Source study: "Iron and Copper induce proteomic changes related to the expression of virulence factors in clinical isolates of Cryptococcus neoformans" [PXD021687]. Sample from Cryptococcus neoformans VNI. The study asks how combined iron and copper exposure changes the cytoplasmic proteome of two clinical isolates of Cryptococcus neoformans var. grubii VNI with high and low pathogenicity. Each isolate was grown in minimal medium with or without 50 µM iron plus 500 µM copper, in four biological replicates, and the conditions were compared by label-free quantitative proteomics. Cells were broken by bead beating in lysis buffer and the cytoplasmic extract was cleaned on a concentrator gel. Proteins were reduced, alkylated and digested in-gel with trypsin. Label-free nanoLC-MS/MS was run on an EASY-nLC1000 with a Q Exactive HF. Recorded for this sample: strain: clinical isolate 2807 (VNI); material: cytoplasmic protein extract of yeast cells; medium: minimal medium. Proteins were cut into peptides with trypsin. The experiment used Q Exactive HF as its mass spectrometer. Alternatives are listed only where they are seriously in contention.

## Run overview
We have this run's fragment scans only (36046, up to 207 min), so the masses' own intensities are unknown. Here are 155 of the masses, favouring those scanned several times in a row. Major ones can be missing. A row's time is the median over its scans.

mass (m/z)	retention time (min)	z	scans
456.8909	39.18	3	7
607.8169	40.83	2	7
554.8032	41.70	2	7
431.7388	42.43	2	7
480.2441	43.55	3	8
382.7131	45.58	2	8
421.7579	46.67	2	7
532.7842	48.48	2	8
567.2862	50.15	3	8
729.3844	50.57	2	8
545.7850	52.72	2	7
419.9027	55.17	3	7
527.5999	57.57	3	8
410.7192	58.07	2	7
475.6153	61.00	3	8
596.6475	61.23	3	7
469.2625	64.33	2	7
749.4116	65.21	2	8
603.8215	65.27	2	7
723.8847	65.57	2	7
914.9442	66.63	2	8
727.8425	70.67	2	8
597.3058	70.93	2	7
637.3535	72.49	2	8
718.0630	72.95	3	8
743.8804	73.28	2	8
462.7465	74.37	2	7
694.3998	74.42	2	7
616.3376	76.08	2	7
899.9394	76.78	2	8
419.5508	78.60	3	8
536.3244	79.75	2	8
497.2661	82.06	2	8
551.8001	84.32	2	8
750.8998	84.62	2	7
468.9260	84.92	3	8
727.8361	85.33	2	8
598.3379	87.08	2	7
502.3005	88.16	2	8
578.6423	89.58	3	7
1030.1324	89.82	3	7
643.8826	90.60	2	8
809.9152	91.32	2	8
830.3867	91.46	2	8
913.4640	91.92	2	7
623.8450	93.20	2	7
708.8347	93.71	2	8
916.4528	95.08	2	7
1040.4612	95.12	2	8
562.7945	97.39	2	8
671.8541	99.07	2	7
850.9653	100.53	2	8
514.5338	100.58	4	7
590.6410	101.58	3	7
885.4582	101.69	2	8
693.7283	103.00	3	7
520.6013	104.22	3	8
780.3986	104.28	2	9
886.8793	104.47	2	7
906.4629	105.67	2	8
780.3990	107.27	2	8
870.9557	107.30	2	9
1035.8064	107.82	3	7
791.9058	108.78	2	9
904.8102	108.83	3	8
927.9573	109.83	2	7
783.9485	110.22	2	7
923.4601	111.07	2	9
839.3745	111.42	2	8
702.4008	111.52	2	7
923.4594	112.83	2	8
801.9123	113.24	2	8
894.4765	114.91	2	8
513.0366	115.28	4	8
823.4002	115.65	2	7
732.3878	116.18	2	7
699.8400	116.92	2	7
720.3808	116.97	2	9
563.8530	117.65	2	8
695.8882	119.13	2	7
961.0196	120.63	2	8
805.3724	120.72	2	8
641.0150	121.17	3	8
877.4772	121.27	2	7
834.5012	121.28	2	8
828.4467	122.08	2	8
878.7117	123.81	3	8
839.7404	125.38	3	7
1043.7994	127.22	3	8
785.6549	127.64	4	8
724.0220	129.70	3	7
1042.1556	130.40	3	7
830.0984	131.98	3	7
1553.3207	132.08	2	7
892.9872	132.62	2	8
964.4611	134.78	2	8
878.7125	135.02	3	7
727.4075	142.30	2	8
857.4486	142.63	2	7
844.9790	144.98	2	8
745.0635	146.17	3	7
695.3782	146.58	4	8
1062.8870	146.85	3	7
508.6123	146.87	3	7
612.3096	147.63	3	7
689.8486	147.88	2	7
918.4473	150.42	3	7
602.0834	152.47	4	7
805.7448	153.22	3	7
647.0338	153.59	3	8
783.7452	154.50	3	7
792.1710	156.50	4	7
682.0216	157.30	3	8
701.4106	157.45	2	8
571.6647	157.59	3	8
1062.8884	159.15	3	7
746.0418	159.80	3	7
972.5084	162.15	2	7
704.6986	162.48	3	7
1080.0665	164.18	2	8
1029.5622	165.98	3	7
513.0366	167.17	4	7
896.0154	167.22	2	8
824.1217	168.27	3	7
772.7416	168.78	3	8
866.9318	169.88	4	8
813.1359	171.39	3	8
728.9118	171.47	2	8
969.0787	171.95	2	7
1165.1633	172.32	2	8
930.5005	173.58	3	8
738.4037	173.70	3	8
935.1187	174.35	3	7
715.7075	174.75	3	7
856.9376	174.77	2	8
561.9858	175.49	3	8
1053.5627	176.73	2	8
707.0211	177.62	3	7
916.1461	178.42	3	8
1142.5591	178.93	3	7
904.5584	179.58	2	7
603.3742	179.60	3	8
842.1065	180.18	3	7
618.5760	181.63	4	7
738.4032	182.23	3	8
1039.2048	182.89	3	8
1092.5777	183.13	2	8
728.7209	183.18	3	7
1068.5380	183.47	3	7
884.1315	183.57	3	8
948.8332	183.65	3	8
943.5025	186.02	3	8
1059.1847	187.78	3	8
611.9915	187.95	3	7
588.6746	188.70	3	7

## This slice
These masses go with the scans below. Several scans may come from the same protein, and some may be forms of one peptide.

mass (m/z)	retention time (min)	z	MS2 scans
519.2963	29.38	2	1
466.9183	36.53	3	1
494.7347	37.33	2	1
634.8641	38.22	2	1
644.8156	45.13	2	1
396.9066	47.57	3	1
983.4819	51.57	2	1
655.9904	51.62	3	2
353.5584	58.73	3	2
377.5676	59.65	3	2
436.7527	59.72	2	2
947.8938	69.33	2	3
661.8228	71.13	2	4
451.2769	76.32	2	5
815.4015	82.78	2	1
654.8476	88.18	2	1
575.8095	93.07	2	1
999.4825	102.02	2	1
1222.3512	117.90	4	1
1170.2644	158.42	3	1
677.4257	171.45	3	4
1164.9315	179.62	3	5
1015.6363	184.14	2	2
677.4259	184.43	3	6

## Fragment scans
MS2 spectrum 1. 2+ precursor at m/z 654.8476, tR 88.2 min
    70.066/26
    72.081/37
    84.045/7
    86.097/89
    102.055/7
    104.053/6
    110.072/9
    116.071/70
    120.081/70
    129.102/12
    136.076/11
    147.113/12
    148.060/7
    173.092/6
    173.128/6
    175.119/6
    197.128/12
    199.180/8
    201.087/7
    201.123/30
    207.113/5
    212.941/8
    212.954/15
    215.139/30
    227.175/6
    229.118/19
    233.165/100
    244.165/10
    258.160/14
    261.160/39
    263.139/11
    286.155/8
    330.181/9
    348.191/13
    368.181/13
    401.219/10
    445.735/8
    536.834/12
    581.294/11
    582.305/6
Interpreted peaks: [(147.11, "y1 +K"), (445.74, "y8^2"), (261.16, "b2 +FI"), (348.19, "b3 +S"), (129.10, "y1-H2O"), (330.18, "b3-H2O"), (401.22, "b4-H2O"), (233.17, "a2"), (173.09, "int AE-CO"), (173.13, "int IS-CO"), (201.09, "int AE"), (201.12, "int IS"), (70.07, "immonium P"), (84.05, "immonium E-H2O"), (86.10, "immonium L/I"), (102.06, "immonium E"), (120.08, "immonium F")]
Possible identities:
1) FISAPEGAELFK - 0.50
Source protein: assimilatory sulfite reductase (NADPH) (CNAG_03168, J9VXI8), if the peptide is right

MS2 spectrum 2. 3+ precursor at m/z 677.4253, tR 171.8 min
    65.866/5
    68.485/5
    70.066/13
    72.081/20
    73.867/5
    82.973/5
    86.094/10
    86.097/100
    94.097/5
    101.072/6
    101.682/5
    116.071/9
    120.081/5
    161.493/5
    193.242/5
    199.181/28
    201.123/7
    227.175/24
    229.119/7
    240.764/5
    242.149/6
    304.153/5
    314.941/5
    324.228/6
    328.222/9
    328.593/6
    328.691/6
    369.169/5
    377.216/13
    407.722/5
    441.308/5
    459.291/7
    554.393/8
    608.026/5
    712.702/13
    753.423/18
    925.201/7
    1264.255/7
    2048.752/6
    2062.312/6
Interpreted peaks: [(328.69, "y6^2"), (753.42, "y7 +P"), (377.22, "y7^2"), (227.18, "b2 +LI"), (328.22, "b3 +T"), (441.31, "b4 +L"), (554.39, "b5 +L"), (199.18, "a2"), (201.12, "int LS"), (324.23, "int LLP"), (70.07, "immonium P"), (86.10, "immonium L/I")]
Possible identities:
1) LITLLLPLLLSSPPSLPSR - 0.90
Source protein: Pod-specific dehydrogenase SAC25 (CNAG_05095, J9VRL8)

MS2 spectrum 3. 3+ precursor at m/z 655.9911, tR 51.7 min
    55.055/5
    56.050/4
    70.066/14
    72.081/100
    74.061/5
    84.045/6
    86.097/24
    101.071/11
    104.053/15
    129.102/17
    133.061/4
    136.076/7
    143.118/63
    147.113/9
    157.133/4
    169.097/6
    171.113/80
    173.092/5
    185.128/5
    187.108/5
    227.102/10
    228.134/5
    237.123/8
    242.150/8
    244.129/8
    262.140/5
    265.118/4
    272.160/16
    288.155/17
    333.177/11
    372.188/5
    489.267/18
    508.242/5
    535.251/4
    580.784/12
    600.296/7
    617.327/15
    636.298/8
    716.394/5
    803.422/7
Interpreted peaks: [(147.11, "y1 +K"), (74.06, "y1^2"), (262.14, "y2 +D"), (333.18, "y3 +A"), (489.27, "y5 +GV"), (617.33, "y6 +Q"), (716.39, "y7 +V"), (803.42, "y8 +S"), (580.78, "y11^2 +PEM"), (171.11, "b2 +VA"), (272.16, "b3 +T"), (129.10, "y1-H2O"), (244.13, "y2-H2O"), (600.30, "y6-NH3"), (636.30, "y12-NH3^2"), (508.24, "b9-NH3^2"), (143.12, "a2"), (169.10, "int SV-H2O"), (173.09, "int AT"), (187.11, "int SV"), (227.10, "int PE"), (228.13, "int VQ"), (237.12, "int TY-CO"), (265.12, "int TY"), (372.19, "int DKQ"), (535.25, "int YDKQ"), (70.07, "immonium P"), (72.08, "immonium V"), (84.05, "immonium E-H2O"), (101.07, "immonium Q"), (104.05, "immonium M"), (136.08, "immonium Y")]
Possible identities:
1) VATYDKQPEMSVQGVADK - 0.99
Source protein: 2,3-bisphosphoglycerate-independent phosphoglycerate mutase (CNAG_06900, J9VL33)

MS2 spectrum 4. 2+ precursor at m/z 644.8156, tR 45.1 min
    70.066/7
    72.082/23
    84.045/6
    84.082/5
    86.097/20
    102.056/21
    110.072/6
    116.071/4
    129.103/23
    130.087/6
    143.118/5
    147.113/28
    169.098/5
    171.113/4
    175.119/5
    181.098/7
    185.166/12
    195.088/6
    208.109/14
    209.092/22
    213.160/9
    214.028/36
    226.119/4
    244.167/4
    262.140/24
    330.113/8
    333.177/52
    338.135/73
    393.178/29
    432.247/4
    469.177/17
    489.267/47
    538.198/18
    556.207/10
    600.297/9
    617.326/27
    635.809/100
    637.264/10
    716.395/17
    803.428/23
Relative to scan 3, the neutral mass is about 677.33 Da lighter. Recurring here: scan 3's y1, y2, y3, y5, y6, y7 and y8.
Interpreted peaks: [(147.11, "y1 +K"), (262.14, "y2 +D"), (333.18, "y3 +A"), (432.25, "y4 +V"), (489.27, "y5 +G"), (617.33, "y6 +Q"), (716.40, "y7 +V"), (803.43, "y8 +S"), (226.12, "b2 +QP"), (129.10, "y1-H2O"), (130.09, "y1-NH3"), (600.30, "y6-NH3"), (208.11, "b2-H2O"), (209.09, "b2-NH3"), (338.14, "b3-NH3"), (469.18, "b4-NH3"), (556.21, "b5-NH3"), (635.81, "parent-H2O^2"), (143.12, "int VA-CO"), (171.11, "int VA"), (70.07, "immonium P"), (72.08, "immonium V"), (84.05, "immonium E-H2O"), (84.08, "immonium K-NH3"), (102.06, "immonium E")]
Possible identities:
1) QPEMSVQGVADK - 0.99
Source protein: 2,3-bisphosphoglycerate-independent phosphoglycerate mutase (CNAG_06900, J9VL33)

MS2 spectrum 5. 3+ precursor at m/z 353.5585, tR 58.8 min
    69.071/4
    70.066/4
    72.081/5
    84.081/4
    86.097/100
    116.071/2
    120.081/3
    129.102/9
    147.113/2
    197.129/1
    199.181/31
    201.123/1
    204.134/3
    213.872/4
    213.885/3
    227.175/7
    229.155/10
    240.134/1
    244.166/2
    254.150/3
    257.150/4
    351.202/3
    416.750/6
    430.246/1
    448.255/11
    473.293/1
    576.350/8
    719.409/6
Interpreted peaks: nothing assigned
Possible identities: no reliable match

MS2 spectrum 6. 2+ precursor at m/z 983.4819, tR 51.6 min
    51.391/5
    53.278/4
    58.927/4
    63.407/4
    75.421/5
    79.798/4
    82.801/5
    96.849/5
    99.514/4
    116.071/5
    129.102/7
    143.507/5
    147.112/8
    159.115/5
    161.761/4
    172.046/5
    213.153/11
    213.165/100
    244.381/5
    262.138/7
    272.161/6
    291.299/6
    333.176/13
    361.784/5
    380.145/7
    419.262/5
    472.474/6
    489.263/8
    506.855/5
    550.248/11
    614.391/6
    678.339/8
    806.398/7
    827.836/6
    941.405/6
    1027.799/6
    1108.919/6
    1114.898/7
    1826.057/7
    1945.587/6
The same neutral mass as scan 3, in a different charge state and at about the same time. The peaks in common include scan 3's b3, y1, y2, y3 and y5.
Interpreted peaks: [(147.11, "y1 +K"), (262.14, "y2 +D"), (333.18, "y3 +A"), (489.26, "y5 +GV"), (272.16, "b3 +VAT"), (550.25, "b5 +YD"), (678.34, "b6 +K"), (806.40, "b7 +Q"), (129.10, "y1-H2O")]
Possible identities:
1) VATYDKQPEMSVQGVADK - 0.90
Source protein: 2,3-bisphosphoglycerate-independent phosphoglycerate mutase (CNAG_06900, J9VL33)

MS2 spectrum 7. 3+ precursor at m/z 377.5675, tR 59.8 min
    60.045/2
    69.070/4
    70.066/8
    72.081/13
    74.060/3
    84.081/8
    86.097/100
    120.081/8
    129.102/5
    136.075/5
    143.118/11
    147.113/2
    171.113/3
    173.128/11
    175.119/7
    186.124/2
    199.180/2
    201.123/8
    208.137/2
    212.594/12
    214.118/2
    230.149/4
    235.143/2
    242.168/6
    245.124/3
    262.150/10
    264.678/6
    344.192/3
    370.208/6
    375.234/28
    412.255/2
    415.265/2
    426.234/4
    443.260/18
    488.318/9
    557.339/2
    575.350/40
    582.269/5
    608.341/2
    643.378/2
Interpreted peaks: [(175.12, "y1 +R"), (262.15, "y2 +S"), (375.23, "y3 +L"), (488.32, "y4 +L"), (575.35, "y5 +S"), (230.15, "b2 +TK"), (344.19, "b3 +N"), (443.26, "b4 +V"), (643.38, "b6 +IS"), (245.12, "y2-NH3"), (557.34, "y5-H2O"), (426.23, "b4-NH3"), (74.06, "a1"), (415.27, "a4"), (173.13, "int IS-CO"), (186.12, "int NV-CO"), (201.12, "int IS"), (214.12, "int NV"), (60.05, "immonium S"), (72.08, "immonium V"), (84.08, "immonium K-NH3"), (86.10, "immonium L/I")]
Possible identities:
1) TKNVISLLSR - 0.99
Source protein: glucan 1,3-beta-glucosidase (CNAG_02225, J9VV60)

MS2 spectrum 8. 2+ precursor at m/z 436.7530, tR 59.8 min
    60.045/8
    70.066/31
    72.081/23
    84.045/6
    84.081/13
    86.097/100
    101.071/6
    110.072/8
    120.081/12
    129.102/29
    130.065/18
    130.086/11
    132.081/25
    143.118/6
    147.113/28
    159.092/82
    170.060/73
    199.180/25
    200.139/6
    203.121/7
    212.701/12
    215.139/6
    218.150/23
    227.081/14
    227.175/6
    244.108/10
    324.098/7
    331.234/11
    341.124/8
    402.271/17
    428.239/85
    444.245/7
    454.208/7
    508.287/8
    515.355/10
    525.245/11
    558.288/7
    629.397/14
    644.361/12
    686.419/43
Interpreted peaks: [(147.11, "y1 +K"), (218.15, "y2 +A"), (331.23, "y3 +L"), (402.27, "y4 +A"), (515.36, "y5 +I"), (629.40, "y6 +N"), (686.42, "y7 +G"), (244.11, "b2 +WG"), (129.10, "y1-H2O"), (130.09, "y1-NH3"), (200.14, "y2-H2O"), (341.12, "b3-NH3"), (454.21, "b4-NH3"), (525.25, "b5-NH3"), (428.24, "parent-NH3^2"), (84.08, "immonium K-NH3"), (86.10, "immonium L/I"), (159.09, "immonium W")]
Possible identities:
1) WGNIALAK - 0.99
Source protein: Pod-specific dehydrogenase SAC25 (CNAG_05095, J9VRL8)

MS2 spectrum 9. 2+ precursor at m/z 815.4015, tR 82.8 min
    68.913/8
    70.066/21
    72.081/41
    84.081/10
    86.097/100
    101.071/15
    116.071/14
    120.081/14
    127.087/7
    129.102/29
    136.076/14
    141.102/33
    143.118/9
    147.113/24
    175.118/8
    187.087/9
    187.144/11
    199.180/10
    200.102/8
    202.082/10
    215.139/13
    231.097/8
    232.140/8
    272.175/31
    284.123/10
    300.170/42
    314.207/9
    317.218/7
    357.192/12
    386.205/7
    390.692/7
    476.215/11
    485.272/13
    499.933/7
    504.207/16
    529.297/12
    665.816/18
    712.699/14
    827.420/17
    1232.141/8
Interpreted peaks: [(147.11, "y1 +K"), (317.22, "y3 +GL"), (529.30, "y5 +PD"), (827.42, "y8 +PNS"), (665.82, "y13^2"), (300.17, "b2 +LW"), (357.19, "b3 +G"), (129.10, "y1-H2O"), (272.18, "a2"), (202.08, "int NS"), (284.12, "int GPE"), (70.07, "immonium P"), (84.08, "immonium K-NH3"), (86.10, "immonium L/I"), (136.08, "immonium Y")]
Possible identities:
1) LWGPEGYPNSPDGLK - 0.90
Source protein: Autophagy-related protein 13 (CNAG_00778, J9VK04)

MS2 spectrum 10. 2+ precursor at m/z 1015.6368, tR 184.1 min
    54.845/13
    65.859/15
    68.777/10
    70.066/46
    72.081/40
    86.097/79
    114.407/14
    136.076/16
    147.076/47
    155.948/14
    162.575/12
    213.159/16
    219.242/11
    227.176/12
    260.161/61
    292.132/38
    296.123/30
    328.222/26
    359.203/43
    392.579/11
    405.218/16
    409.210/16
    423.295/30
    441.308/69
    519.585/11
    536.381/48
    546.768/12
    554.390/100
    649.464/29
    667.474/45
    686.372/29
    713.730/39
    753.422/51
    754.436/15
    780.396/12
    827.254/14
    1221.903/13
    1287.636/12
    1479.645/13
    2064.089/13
The same neutral mass as scan 2, at another charge, but 12 min later. Shared peaks include that scan's b2, b3, b4, b5 and y7.
Interpreted peaks: [(359.20, "y3 +PSR"), (753.42, "y7"), (227.18, "b2 +LI"), (328.22, "b3 +T"), (441.31, "b4 +L"), (554.39, "b5 +L"), (667.47, "b6 +L"), (423.30, "b4-H2O"), (536.38, "b5-H2O"), (649.46, "b6-H2O"), (70.07, "immonium P"), (86.10, "immonium L/I")]
Possible identities:
1) LITLLLPLLLSSPPSLPSR - 0.90
Source protein: Pod-specific dehydrogenase SAC25 (CNAG_05095, J9VRL8)

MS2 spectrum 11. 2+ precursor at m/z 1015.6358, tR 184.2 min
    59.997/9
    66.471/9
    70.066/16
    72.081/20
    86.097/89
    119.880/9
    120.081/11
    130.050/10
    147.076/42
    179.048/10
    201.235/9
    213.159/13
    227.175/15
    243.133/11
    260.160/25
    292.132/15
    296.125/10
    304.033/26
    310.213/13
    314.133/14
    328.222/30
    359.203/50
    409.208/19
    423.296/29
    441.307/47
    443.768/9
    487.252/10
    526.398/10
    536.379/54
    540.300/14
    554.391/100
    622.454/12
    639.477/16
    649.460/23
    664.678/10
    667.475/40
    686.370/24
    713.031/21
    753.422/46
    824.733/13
The same precursor as scan 10 and at about the same time. Recurring here: scan 10's b2, b3, b4, b5, b6, y3 and y7.
Interpreted peaks: [(359.20, "y3 +PSR"), (753.42, "y7"), (227.18, "b2 +LI"), (328.22, "b3 +T"), (441.31, "b4 +L"), (554.39, "b5 +L"), (667.48, "b6 +L"), (310.21, "b3-H2O"), (423.30, "b4-H2O"), (536.38, "b5-H2O"), (649.46, "b6-H2O"), (526.40, "a5"), (639.48, "a6"), (70.07, "immonium P"), (86.10, "immonium L/I")]
Possible identities:
1) LITLLLPLLLSSPPSLPSR - 0.90
Source protein: Pod-specific dehydrogenase SAC25 (CNAG_05095, J9VRL8)

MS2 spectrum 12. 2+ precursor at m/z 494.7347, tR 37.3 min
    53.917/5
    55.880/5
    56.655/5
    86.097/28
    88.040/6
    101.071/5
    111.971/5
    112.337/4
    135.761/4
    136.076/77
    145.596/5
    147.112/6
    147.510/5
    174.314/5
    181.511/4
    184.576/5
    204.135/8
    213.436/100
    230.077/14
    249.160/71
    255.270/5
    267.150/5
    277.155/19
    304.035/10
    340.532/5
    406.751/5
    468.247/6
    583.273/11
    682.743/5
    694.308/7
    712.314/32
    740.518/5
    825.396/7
Interpreted peaks: [(147.11, "y1 +K"), (204.14, "y2 +G"), (468.25, "y4 +TY"), (583.27, "y5 +D"), (712.31, "y6 +E"), (825.40, "y7 +L"), (277.16, "b2 +YL"), (694.31, "y6-H2O"), (249.16, "a2"), (86.10, "immonium L/I"), (88.04, "immonium D"), (136.08, "immonium Y")]
Possible identities:
1) YLEDTYGK - 0.99
Source protein: Pod-specific dehydrogenase SAC25 (CNAG_05095, J9VRL8)

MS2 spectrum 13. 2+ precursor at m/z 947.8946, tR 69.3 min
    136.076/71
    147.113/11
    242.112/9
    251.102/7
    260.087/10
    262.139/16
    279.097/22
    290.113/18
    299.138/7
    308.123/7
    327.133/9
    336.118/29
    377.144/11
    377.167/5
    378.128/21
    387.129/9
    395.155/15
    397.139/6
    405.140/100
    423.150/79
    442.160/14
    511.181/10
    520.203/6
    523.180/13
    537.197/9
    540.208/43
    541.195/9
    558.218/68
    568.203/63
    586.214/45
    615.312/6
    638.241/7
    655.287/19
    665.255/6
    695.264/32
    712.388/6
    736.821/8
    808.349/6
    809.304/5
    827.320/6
Interpreted peaks: [(147.11, "y1 +K"), (262.14, "y2 +D"), (377.17, "y3 +D"), (537.20, "y4 +C(cam)"), (638.24, "y5 +T"), (695.26, "y6 +G"), (808.35, "y7 +I"), (655.29, "y12^2"), (736.82, "y13^2 +Y"), (279.10, "b2 +YD"), (336.12, "b3 +G"), (423.15, "b4 +S"), (586.21, "b5 +Y"), (827.32, "b8 +PGS"), (405.14, "b4-H2O"), (568.20, "b5-H2O"), (665.26, "b6-H2O"), (809.30, "b8-H2O"), (251.10, "a2"), (308.12, "a3"), (395.16, "a4"), (558.22, "a5"), (242.11, "int PGS"), (260.09, "int DGS"), (615.31, "int PGSPYI"), (136.08, "immonium Y")]
Possible identities:
1) YDGSYPGSPYIGTC(cam)DDK - 0.99
Source protein: glucan 1,3-beta-glucosidase (CNAG_02225, J9VV60)

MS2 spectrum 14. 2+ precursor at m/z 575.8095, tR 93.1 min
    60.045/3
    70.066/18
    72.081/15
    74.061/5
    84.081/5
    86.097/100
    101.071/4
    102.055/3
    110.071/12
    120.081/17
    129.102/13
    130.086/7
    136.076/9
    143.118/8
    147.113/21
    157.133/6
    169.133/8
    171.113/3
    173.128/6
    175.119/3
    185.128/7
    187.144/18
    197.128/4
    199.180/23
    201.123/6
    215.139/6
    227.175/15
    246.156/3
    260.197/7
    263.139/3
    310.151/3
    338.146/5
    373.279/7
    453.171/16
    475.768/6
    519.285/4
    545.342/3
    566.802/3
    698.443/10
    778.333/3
Interpreted peaks: [(147.11, "y1 +K"), (260.20, "y2 +L"), (373.28, "y3 +L"), (698.44, "y6 +PLD"), (475.77, "y8^2 +HD"), (519.29, "y9^2 +S"), (338.15, "b3 +(ac)-ASH"), (453.17, "b4 +D"), (778.33, "b7 +PLD"), (129.10, "y1-H2O"), (130.09, "y1-NH3"), (310.15, "a3"), (566.80, "parent-H2O^2"), (199.18, "int LL-CO"), (227.18, "int LL"), (60.05, "immonium S"), (70.07, "immonium P"), (84.08, "immonium K-NH3"), (86.10, "immonium L/I"), (110.07, "immonium H")]
Possible identities:
1) (ac)-ASHDPLDLLK - 0.99
Source protein: Parafibromin (CNAG_02290, J9VM38)

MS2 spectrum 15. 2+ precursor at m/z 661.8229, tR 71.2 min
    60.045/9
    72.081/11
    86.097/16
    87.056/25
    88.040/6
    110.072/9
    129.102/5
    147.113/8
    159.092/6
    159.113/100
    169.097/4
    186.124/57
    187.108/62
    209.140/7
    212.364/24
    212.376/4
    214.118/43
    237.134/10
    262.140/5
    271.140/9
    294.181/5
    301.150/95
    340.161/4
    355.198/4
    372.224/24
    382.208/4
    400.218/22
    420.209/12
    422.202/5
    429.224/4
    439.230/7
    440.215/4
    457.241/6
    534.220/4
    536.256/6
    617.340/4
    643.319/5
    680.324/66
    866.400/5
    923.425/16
Interpreted peaks: [(147.11, "y1 +K"), (262.14, "y2 +D"), (420.21, "y4 +GT"), (680.32, "y6 +PY"), (866.40, "y7 +W"), (923.43, "y8 +G"), (187.11, "b2 +SV"), (301.15, "b3 +N"), (400.22, "b4 +V"), (457.24, "b5 +G"), (643.32, "b6 +W"), (129.10, "y1-H2O"), (169.10, "b2-H2O"), (382.21, "b4-H2O"), (439.23, "b5-H2O"), (440.22, "b5-NH3"), (60.05, "a1"), (159.11, "a2"), (372.22, "a4"), (186.12, "int VN-CO"), (214.12, "int VN"), (271.14, "int NVG"), (534.22, "int PYGTD"), (72.08, "immonium V"), (87.06, "immonium N"), (88.04, "immonium D"), (159.09, "immonium W")]
Possible identities:
1) SVNVGWPYGTDK - 0.99
Source protein: glucan 1,3-beta-glucosidase (CNAG_02225, J9VV60)

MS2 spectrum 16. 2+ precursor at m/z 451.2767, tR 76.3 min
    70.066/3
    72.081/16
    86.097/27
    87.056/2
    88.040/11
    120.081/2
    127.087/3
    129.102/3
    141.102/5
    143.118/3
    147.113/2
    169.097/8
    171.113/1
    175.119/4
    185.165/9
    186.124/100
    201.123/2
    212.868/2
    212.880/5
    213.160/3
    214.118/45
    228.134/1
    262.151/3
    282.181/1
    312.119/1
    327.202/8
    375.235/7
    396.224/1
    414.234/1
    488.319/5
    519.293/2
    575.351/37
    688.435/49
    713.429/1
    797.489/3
Against scan 7, this peptide measures about 229.14 Da lighter. Recurring here: that scan's y1, y2, y3, y4 and y5. Moved by the same mass: scan 7's b4 to 214.12 (b2 here), b6 to 414.23 (b4 here).
Interpreted peaks: [(175.12, "y1 +R"), (262.15, "y2 +S"), (375.24, "y3 +L"), (488.32, "y4 +L"), (575.35, "y5 +S"), (688.44, "y6 +I"), (214.12, "b2 +NV"), (327.20, "b3 +I"), (414.23, "b4 +S"), (396.22, "b4-H2O"), (87.06, "a1"), (186.12, "a2"), (185.17, "int VI-CO"), (201.12, "int IS"), (213.16, "int VI"), (72.08, "immonium V"), (86.10, "immonium L/I")]
Possible identities:
1) NVISLLSR - 0.99
Source protein: glucan 1,3-beta-glucosidase (CNAG_02225, J9VV60)

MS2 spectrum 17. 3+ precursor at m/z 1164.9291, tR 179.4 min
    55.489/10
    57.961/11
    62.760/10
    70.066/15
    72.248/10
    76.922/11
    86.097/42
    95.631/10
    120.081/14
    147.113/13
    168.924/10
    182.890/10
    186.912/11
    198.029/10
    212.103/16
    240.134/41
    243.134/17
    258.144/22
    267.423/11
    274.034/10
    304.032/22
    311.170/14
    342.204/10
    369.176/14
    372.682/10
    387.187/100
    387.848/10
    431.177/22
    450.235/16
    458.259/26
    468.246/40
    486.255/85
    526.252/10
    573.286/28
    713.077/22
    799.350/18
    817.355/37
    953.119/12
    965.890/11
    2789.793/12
Interpreted peaks: [(258.14, "b3 +GSL"), (387.19, "b4 +E"), (486.26, "b5 +V"), (573.29, "b6 +S"), (817.36, "b8 +DE"), (240.13, "b3-H2O"), (369.18, "b4-H2O"), (468.25, "b5-H2O"), (799.35, "b8-H2O"), (458.26, "a5"), (243.13, "int LE"), (342.20, "int LEV"), (431.18, "int EVSD"), (70.07, "immonium P"), (86.10, "immonium L/I")]
Possible identities:
1) GSLEVSDEPGSLADVAPTILDILGLPKPEEMSGR - 0.60
Source protein: 2,3-bisphosphoglycerate-independent phosphoglycerate mutase (CNAG_06900, J9VL33), if the peptide is right

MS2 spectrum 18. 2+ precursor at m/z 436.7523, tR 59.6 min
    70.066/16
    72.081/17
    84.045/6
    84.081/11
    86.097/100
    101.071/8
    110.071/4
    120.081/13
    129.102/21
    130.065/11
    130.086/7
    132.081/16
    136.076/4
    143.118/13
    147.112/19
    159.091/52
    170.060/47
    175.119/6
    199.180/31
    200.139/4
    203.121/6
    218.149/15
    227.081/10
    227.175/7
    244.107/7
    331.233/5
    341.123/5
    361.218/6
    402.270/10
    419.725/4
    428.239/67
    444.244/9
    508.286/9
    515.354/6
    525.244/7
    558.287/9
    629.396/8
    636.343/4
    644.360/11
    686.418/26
Same precursor as scan 8 and at about the same time. The peaks in common include that scan's b2, y1, y2, y3, y4, y5, y6 and y7.
Interpreted peaks: [(147.11, "y1 +K"), (218.15, "y2 +A"), (331.23, "y3 +L"), (402.27, "y4 +A"), (515.35, "y5 +I"), (629.40, "y6 +N"), (686.42, "y7 +G"), (244.11, "b2 +WG"), (129.10, "y1-H2O"), (130.09, "y1-NH3"), (200.14, "y2-H2O"), (341.12, "b3-NH3"), (525.24, "b5-NH3"), (428.24, "parent-NH3^2"), (84.08, "immonium K-NH3"), (86.10, "immonium L/I"), (159.09, "immonium W")]
Possible identities:
1) WGNIALAK - 0.99
Source protein: Pod-specific dehydrogenase SAC25 (CNAG_05095, J9VRL8)
Probable second peptide in the scan: KQSDVLQFVSR/3 at m/z 436.24, with y1 175.12, y3 361.22, y4 508.29, b5 558.29, y5 636.34

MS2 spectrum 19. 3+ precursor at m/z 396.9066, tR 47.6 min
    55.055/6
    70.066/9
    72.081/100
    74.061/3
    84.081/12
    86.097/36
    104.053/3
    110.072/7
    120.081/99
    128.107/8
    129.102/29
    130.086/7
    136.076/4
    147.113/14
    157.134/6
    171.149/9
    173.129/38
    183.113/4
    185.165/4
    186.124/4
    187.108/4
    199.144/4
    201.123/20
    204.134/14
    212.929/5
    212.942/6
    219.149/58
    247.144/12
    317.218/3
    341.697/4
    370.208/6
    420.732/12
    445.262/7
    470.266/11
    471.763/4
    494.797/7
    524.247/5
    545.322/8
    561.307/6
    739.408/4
Interpreted peaks: [(147.11, "y1 +K"), (74.06, "y1^2"), (561.31, "y5"), (445.26, "y8^2 +SIK"), (494.80, "y9^2 +V"), (545.32, "y10^2 +T"), (201.12, "b2 +VT"), (129.10, "y1-H2O"), (130.09, "y1-NH3"), (183.11, "b2-H2O"), (173.13, "a2"), (187.11, "int VS"), (70.07, "immonium P"), (72.08, "immonium V"), (84.08, "immonium K-NH3"), (86.10, "immonium L/I"), (104.05, "immonium M")]
Possible identities:
1) VTVSIKPSVMK - 0.99
Source protein: assimilatory sulfite reductase (NADPH) (CNAG_03168, J9VXI8)

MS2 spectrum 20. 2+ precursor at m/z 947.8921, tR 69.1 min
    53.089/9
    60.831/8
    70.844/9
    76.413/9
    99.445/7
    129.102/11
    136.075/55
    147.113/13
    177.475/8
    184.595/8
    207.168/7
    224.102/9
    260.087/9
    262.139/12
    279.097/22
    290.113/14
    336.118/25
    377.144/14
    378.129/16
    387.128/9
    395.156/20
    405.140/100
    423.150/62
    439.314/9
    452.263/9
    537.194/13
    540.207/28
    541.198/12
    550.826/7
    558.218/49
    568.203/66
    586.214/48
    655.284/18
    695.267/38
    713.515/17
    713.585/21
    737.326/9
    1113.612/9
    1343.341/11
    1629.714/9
Same precursor as scan 13 and at about the same time. The peaks in common include that scan's b3, b4, b5, y1, y2, y4, y6 and y12^2.
Interpreted peaks: [(147.11, "y1 +K"), (262.14, "y2 +D"), (537.19, "y4 +C(cam)D"), (695.27, "y6 +GT"), (655.28, "y12^2"), (279.10, "b2 +YD"), (336.12, "b3 +G"), (423.15, "b4 +S"), (586.21, "b5 +Y"), (129.10, "y1-H2O"), (405.14, "b4-H2O"), (568.20, "b5-H2O"), (395.16, "a4"), (558.22, "a5"), (260.09, "int DGS"), (136.08, "immonium Y")]
Possible identities:
1) YDGSYPGSPYIGTC(cam)DDK - 0.99
Source protein: glucan 1,3-beta-glucosidase (CNAG_02225, J9VV60)

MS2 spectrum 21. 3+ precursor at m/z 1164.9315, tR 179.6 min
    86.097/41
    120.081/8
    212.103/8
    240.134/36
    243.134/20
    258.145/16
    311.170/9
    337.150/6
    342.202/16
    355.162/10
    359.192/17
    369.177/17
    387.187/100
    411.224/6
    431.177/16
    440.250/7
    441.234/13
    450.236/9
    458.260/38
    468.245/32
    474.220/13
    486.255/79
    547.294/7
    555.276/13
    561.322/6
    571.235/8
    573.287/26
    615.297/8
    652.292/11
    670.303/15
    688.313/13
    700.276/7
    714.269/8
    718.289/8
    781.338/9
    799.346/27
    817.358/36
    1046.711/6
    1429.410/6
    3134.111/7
Interpreted peaks: [(258.15, "b3 +GSL"), (387.19, "b4 +E"), (486.26, "b5 +V"), (573.29, "b6 +S"), (688.31, "b7 +D"), (817.36, "b8 +E"), (240.13, "b3-H2O"), (369.18, "b4-H2O"), (468.25, "b5-H2O"), (555.28, "b6-H2O"), (670.30, "b7-H2O"), (799.35, "b8-H2O"), (359.19, "a4"), (458.26, "a5"), (243.13, "int LE"), (342.20, "int LEV"), (431.18, "int EVSD"), (86.10, "immonium L/I")]
Possible identities:
1) GSLEVSDEPGSLADVAPTILDILGLPKPEEMSGR - 0.60
Source protein: 2,3-bisphosphoglycerate-independent phosphoglycerate mutase (CNAG_06900, J9VL33), if the peptide is right

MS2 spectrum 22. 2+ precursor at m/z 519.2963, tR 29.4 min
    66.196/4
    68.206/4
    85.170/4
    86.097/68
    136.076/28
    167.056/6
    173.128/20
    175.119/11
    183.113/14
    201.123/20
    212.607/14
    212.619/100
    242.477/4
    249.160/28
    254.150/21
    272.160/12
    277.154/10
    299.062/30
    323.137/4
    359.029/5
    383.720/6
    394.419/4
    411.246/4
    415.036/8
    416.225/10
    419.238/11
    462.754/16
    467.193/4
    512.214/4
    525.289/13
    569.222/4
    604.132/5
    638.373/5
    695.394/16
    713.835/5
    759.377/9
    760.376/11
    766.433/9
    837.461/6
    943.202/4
Interpreted peaks: [(175.12, "y1 +R"), (411.25, "y3 +HV"), (525.29, "y4 +N"), (638.37, "y5 +L"), (695.39, "y6 +G"), (766.43, "y7 +A"), (383.72, "y7^2"), (837.46, "y8 +A"), (419.24, "y8^2"), (462.75, "y9^2 +S"), (201.12, "b2 +IS"), (272.16, "b3 +A"), (183.11, "b2-H2O"), (254.15, "b3-H2O"), (173.13, "a2"), (86.10, "immonium L/I")]
Possible identities:
1) ISAAGLNHVR - 0.99
Source protein: glucan 1,3-beta-glucosidase (CNAG_02225, J9VV60)

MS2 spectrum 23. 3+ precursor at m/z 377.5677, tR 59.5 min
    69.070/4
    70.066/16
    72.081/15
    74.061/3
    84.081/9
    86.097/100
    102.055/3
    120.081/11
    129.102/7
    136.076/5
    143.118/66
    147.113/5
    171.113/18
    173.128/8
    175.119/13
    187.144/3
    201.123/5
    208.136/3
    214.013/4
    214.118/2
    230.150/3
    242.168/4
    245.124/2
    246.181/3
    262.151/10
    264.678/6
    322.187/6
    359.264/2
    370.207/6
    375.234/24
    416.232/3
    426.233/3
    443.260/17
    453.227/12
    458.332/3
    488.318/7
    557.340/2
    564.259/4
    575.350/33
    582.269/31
Same precursor as scan 7 and at about the same time. Recurring here: scan 7's b2, b4, y1, y2, y3, y4 and y5.
Interpreted peaks: [(175.12, "y1 +R"), (262.15, "y2 +S"), (375.23, "y3 +L"), (488.32, "y4 +L"), (575.35, "y5 +S"), (230.15, "b2 +TK"), (443.26, "b4 +NV"), (245.12, "y2-NH3"), (557.34, "y5-H2O"), (426.23, "b4-NH3"), (74.06, "a1"), (173.13, "int IS-CO"), (201.12, "int IS"), (214.12, "int NV"), (72.08, "immonium V"), (84.08, "immonium K-NH3"), (86.10, "immonium L/I")]
Possible identities:
1) TKNVISLLSR - 0.99
Source protein: glucan 1,3-beta-glucosidase (CNAG_02225, J9VV60)

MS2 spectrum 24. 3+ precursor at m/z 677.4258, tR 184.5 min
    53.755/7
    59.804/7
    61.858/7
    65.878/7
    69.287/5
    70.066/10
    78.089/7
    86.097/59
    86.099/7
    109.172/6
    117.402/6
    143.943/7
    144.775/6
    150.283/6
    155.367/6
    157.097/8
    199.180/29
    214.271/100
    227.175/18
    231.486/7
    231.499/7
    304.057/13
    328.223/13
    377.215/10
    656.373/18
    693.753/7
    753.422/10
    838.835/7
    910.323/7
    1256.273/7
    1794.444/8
The same neutral mass as scan 11, at another charge and at about the same time. The peaks in common include that scan's b2, b3 and y7.
Interpreted peaks: [(656.37, "y6"), (753.42, "y7 +P"), (377.22, "y7^2"), (227.18, "b2 +LI"), (328.22, "b3 +T"), (199.18, "a2"), (70.07, "immonium P"), (86.10, "immonium L/I")]
Possible identities:
1) LITLLLPLLLSSPPSLPSR - 0.60
Source protein: Pod-specific dehydrogenase SAC25 (CNAG_05095, J9VRL8), if the peptide is right

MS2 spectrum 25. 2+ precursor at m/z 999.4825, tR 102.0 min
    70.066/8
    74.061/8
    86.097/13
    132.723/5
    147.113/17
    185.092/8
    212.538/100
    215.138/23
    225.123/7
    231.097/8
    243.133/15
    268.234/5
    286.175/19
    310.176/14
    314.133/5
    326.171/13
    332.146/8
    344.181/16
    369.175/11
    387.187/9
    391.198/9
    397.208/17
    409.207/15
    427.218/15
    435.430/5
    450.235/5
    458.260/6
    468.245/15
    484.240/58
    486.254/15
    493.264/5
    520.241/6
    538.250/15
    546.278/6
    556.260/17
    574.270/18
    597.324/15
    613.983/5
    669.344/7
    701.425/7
Interpreted peaks: nothing assigned
Possible identities: unidentified

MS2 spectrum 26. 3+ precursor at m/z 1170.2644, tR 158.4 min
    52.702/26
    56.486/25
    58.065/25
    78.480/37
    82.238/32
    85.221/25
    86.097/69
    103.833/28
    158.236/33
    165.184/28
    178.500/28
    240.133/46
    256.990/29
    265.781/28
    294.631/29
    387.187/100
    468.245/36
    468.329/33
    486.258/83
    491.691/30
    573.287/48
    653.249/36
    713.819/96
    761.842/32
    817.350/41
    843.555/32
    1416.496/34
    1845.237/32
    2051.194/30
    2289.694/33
Interpreted peaks: [(387.19, "b4"), (486.26, "b5 +V"), (573.29, "b6 +S"), (817.35, "b8 +DE"), (240.13, "b3-H2O"), (468.25, "b5-H2O"), (86.10, "immonium L/I")]
Possible identities:
1) GSLEVSDEPGSLADVAPTILDILGLPKPEEM(ox)SGR - 0.60
Source protein: 2,3-bisphosphoglycerate-independent phosphoglycerate mutase (CNAG_06900, J9VL33), if the peptide is right

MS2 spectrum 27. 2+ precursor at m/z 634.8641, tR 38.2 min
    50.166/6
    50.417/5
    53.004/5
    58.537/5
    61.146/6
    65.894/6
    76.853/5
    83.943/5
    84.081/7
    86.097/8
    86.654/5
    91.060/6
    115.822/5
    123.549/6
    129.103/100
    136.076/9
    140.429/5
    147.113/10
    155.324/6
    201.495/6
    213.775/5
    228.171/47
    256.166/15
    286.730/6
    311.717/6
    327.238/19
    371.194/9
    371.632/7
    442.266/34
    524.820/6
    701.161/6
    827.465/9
Interpreted peaks: [(147.11, "y1 +K"), (442.27, "y4 +PTP"), (827.47, "b8"), (129.10, "y1-H2O"), (84.08, "immonium K-NH3")]
Possible identities:
1) NDVKAVVTPTPK - 0.50
Source protein: Uncharacterized protein (CNAG_05656, J9VXA0), if the peptide is right

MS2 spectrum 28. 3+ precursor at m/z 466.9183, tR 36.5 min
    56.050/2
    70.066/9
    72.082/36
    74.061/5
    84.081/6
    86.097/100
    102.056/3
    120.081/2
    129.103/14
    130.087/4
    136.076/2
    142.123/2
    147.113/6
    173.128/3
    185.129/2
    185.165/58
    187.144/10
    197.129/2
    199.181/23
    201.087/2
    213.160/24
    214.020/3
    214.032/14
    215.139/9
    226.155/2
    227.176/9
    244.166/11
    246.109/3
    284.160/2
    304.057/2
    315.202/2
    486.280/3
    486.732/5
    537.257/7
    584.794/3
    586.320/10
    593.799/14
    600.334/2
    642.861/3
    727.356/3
Interpreted peaks: [(147.11, "y1 +K"), (74.06, "y1^2"), (244.17, "y2 +P"), (315.20, "y3 +A"), (727.36, "y7"), (486.73, "y10^2 +SSA"), (537.26, "y11^2 +T"), (593.80, "y12^2 +L"), (213.16, "b2 +VI"), (129.10, "y1-H2O"), (130.09, "y1-NH3"), (226.16, "y2-H2O"), (584.79, "y12-H2O^2"), (185.17, "a2"), (187.14, "int LT-CO"), (197.13, "int LT-H2O"), (199.18, "int IL-CO"), (215.14, "int LT"), (227.18, "int IL"), (246.11, "int SSA"), (70.07, "immonium P"), (72.08, "immonium V"), (84.08, "immonium K-NH3"), (86.10, "immonium L/I")]
Possible identities:
1) VILTSSAGHSMAPK - 0.99
Source protein: Pod-specific dehydrogenase SAC25 (CNAG_05095, J9VRL8)

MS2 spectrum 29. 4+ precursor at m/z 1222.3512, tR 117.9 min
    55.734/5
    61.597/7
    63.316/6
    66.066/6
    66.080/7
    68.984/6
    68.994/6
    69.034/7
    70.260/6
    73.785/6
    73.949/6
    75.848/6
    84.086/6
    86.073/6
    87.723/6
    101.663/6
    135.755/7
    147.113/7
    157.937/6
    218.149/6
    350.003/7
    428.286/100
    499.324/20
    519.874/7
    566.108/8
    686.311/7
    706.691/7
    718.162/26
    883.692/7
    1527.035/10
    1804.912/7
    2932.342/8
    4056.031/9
Interpreted peaks: nothing assigned
Possible identities: no peptide assigned

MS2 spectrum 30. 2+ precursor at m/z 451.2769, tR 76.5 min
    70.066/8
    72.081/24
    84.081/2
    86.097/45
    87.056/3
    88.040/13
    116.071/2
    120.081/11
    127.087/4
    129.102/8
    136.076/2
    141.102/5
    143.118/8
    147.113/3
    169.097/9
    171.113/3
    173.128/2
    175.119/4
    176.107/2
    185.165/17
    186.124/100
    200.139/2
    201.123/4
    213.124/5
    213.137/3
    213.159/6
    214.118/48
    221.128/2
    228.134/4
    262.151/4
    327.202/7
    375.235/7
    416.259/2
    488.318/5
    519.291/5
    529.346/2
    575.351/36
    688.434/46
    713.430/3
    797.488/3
Same precursor as scan 16 and at about the same time. Shared peaks include that scan's b2, b3, y1, y2, y3, y4, y5 and y6.
Interpreted peaks: [(175.12, "y1 +R"), (262.15, "y2 +S"), (375.24, "y3 +L"), (488.32, "y4 +L"), (575.35, "y5 +S"), (688.43, "y6 +I"), (214.12, "b2 +NV"), (327.20, "b3 +I"), (87.06, "a1"), (186.12, "a2"), (173.13, "int IS-CO"), (185.17, "int VI-CO"), (201.12, "int IS"), (213.16, "int VI"), (72.08, "immonium V"), (86.10, "immonium L/I")]
Possible identities:
1) NVISLLSR - 0.99
Source protein: glucan 1,3-beta-glucosidase (CNAG_02225, J9VV60)

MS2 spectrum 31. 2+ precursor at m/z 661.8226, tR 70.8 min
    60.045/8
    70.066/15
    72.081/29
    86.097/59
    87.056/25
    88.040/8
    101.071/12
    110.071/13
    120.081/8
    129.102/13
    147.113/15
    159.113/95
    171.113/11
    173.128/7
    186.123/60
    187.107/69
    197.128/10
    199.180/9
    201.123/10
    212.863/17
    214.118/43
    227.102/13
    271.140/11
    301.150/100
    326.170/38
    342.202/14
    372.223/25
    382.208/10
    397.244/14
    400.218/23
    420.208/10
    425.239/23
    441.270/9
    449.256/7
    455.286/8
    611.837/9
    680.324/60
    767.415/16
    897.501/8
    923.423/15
The same precursor as scan 15 and at about the same time. The peaks in common include that scan's b2, b3, b4, y1, y4, y6 and y8.
Interpreted peaks: [(147.11, "y1 +K"), (420.21, "y4 +GTD"), (680.32, "y6 +PY"), (923.42, "y8 +GW"), (187.11, "b2 +SV"), (301.15, "b3 +N"), (400.22, "b4 +V"), (129.10, "y1-H2O"), (382.21, "b4-H2O"), (60.05, "a1"), (159.11, "a2"), (372.22, "a4"), (186.12, "int VN-CO"), (214.12, "int VN"), (271.14, "int NVG"), (70.07, "immonium P"), (72.08, "immonium V"), (87.06, "immonium N"), (88.04, "immonium D")]
Possible identities:
1) SVNVGWPYGTDK - 0.99
Source protein: glucan 1,3-beta-glucosidase (CNAG_02225, J9VV60)

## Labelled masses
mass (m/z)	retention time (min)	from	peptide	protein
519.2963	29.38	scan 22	ISAAGLNHVR	glucan 1,3-beta-glucosidase (J9VV60)
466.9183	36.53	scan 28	VILTSSAGHSMAPK	Pod-specific dehydrogenase SAC25 (J9VRL8)
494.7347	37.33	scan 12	YLEDTYGK	Pod-specific dehydrogenase SAC25 (J9VRL8)
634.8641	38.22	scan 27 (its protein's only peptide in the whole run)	NDVKAVVTPTPK (uncertain)	Uncharacterized protein (J9VXA0), if the peptide is right (rests on one peptide)
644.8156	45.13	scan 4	QPEMSVQGVADK	2,3-bisphosphoglycerate-independent phosphoglycerate mutase (J9VL33)
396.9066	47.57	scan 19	VTVSIKPSVMK	assimilatory sulfite reductase (NADPH) (J9VXI8)
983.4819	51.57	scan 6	VATYDKQPEMSVQGVADK	2,3-bisphosphoglycerate-independent phosphoglycerate mutase (J9VL33)
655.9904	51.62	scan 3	VATYDKQPEMSVQGVADK	2,3-bisphosphoglycerate-independent phosphoglycerate mutase (J9VL33)
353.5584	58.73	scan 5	no label	-
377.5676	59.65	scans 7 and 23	TKNVISLLSR	glucan 1,3-beta-glucosidase (J9VV60)
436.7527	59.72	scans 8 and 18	WGNIALAK	Pod-specific dehydrogenase SAC25 (J9VRL8)
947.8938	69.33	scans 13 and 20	YDGSYPGSPYIGTC(cam)DDK	glucan 1,3-beta-glucosidase (J9VV60)
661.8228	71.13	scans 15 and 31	SVNVGWPYGTDK	glucan 1,3-beta-glucosidase (J9VV60)
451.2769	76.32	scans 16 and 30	NVISLLSR	glucan 1,3-beta-glucosidase (J9VV60)
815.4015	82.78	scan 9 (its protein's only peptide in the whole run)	LWGPEGYPNSPDGLK	Autophagy-related protein 13 (J9VK04) (rests on one peptide)
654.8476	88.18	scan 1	FISAPEGAELFK (only a guess)	assimilatory sulfite reductase (NADPH) (J9VXI8), if the peptide is right
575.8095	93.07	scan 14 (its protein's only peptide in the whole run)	(ac)-ASHDPLDLLK	Parafibromin (J9VM38) (rests on one peptide)
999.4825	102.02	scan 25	no label	-
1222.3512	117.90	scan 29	no label	-
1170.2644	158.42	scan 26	GSLEVSDEPGSLADVAPTILDILGLPKPEEM(ox)SGR (uncertain)	2,3-bisphosphoglycerate-independent phosphoglycerate mutase (J9VL33), if the peptide is right
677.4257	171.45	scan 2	LITLLLPLLLSSPPSLPSR	Pod-specific dehydrogenase SAC25 (J9VRL8)
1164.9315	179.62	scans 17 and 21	GSLEVSDEPGSLADVAPTILDILGLPKPEEMSGR (uncertain)	2,3-bisphosphoglycerate-independent phosphoglycerate mutase (J9VL33), if the peptide is right
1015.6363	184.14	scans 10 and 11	LITLLLPLLLSSPPSLPSR	Pod-specific dehydrogenase SAC25 (J9VRL8)
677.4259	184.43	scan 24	LITLLLPLLLSSPPSLPSR (uncertain)	Pod-specific dehydrogenase SAC25 (J9VRL8), if the peptide is right

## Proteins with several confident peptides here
- Scans 2, 8, 10, 11, 12, 18 and 28: 4 peptides of Pod-specific dehydrogenase SAC25 (CNAG_05095, J9VRL8). These scans cover residues 179-211 and 246-261 of its 364 residues. Scan 24 may belong here too.
- Scans 3, 4 and 6: 2 peptides of 2,3-bisphosphoglycerate-independent phosphoglycerate mutase (CNAG_06900, J9VL33). These scans cover residues 381-398 of its 532 residues. Scans 17, 21 and 26 may belong here too.
- Scans 7, 13, 15, 16, 20, 22, 23, 30 and 31: 5 peptides of glucan 1,3-beta-glucosidase (CNAG_02225, J9VV60). These scans cover residues 30-41, 105-114, 187-196 and 342-358 of its 431 residues.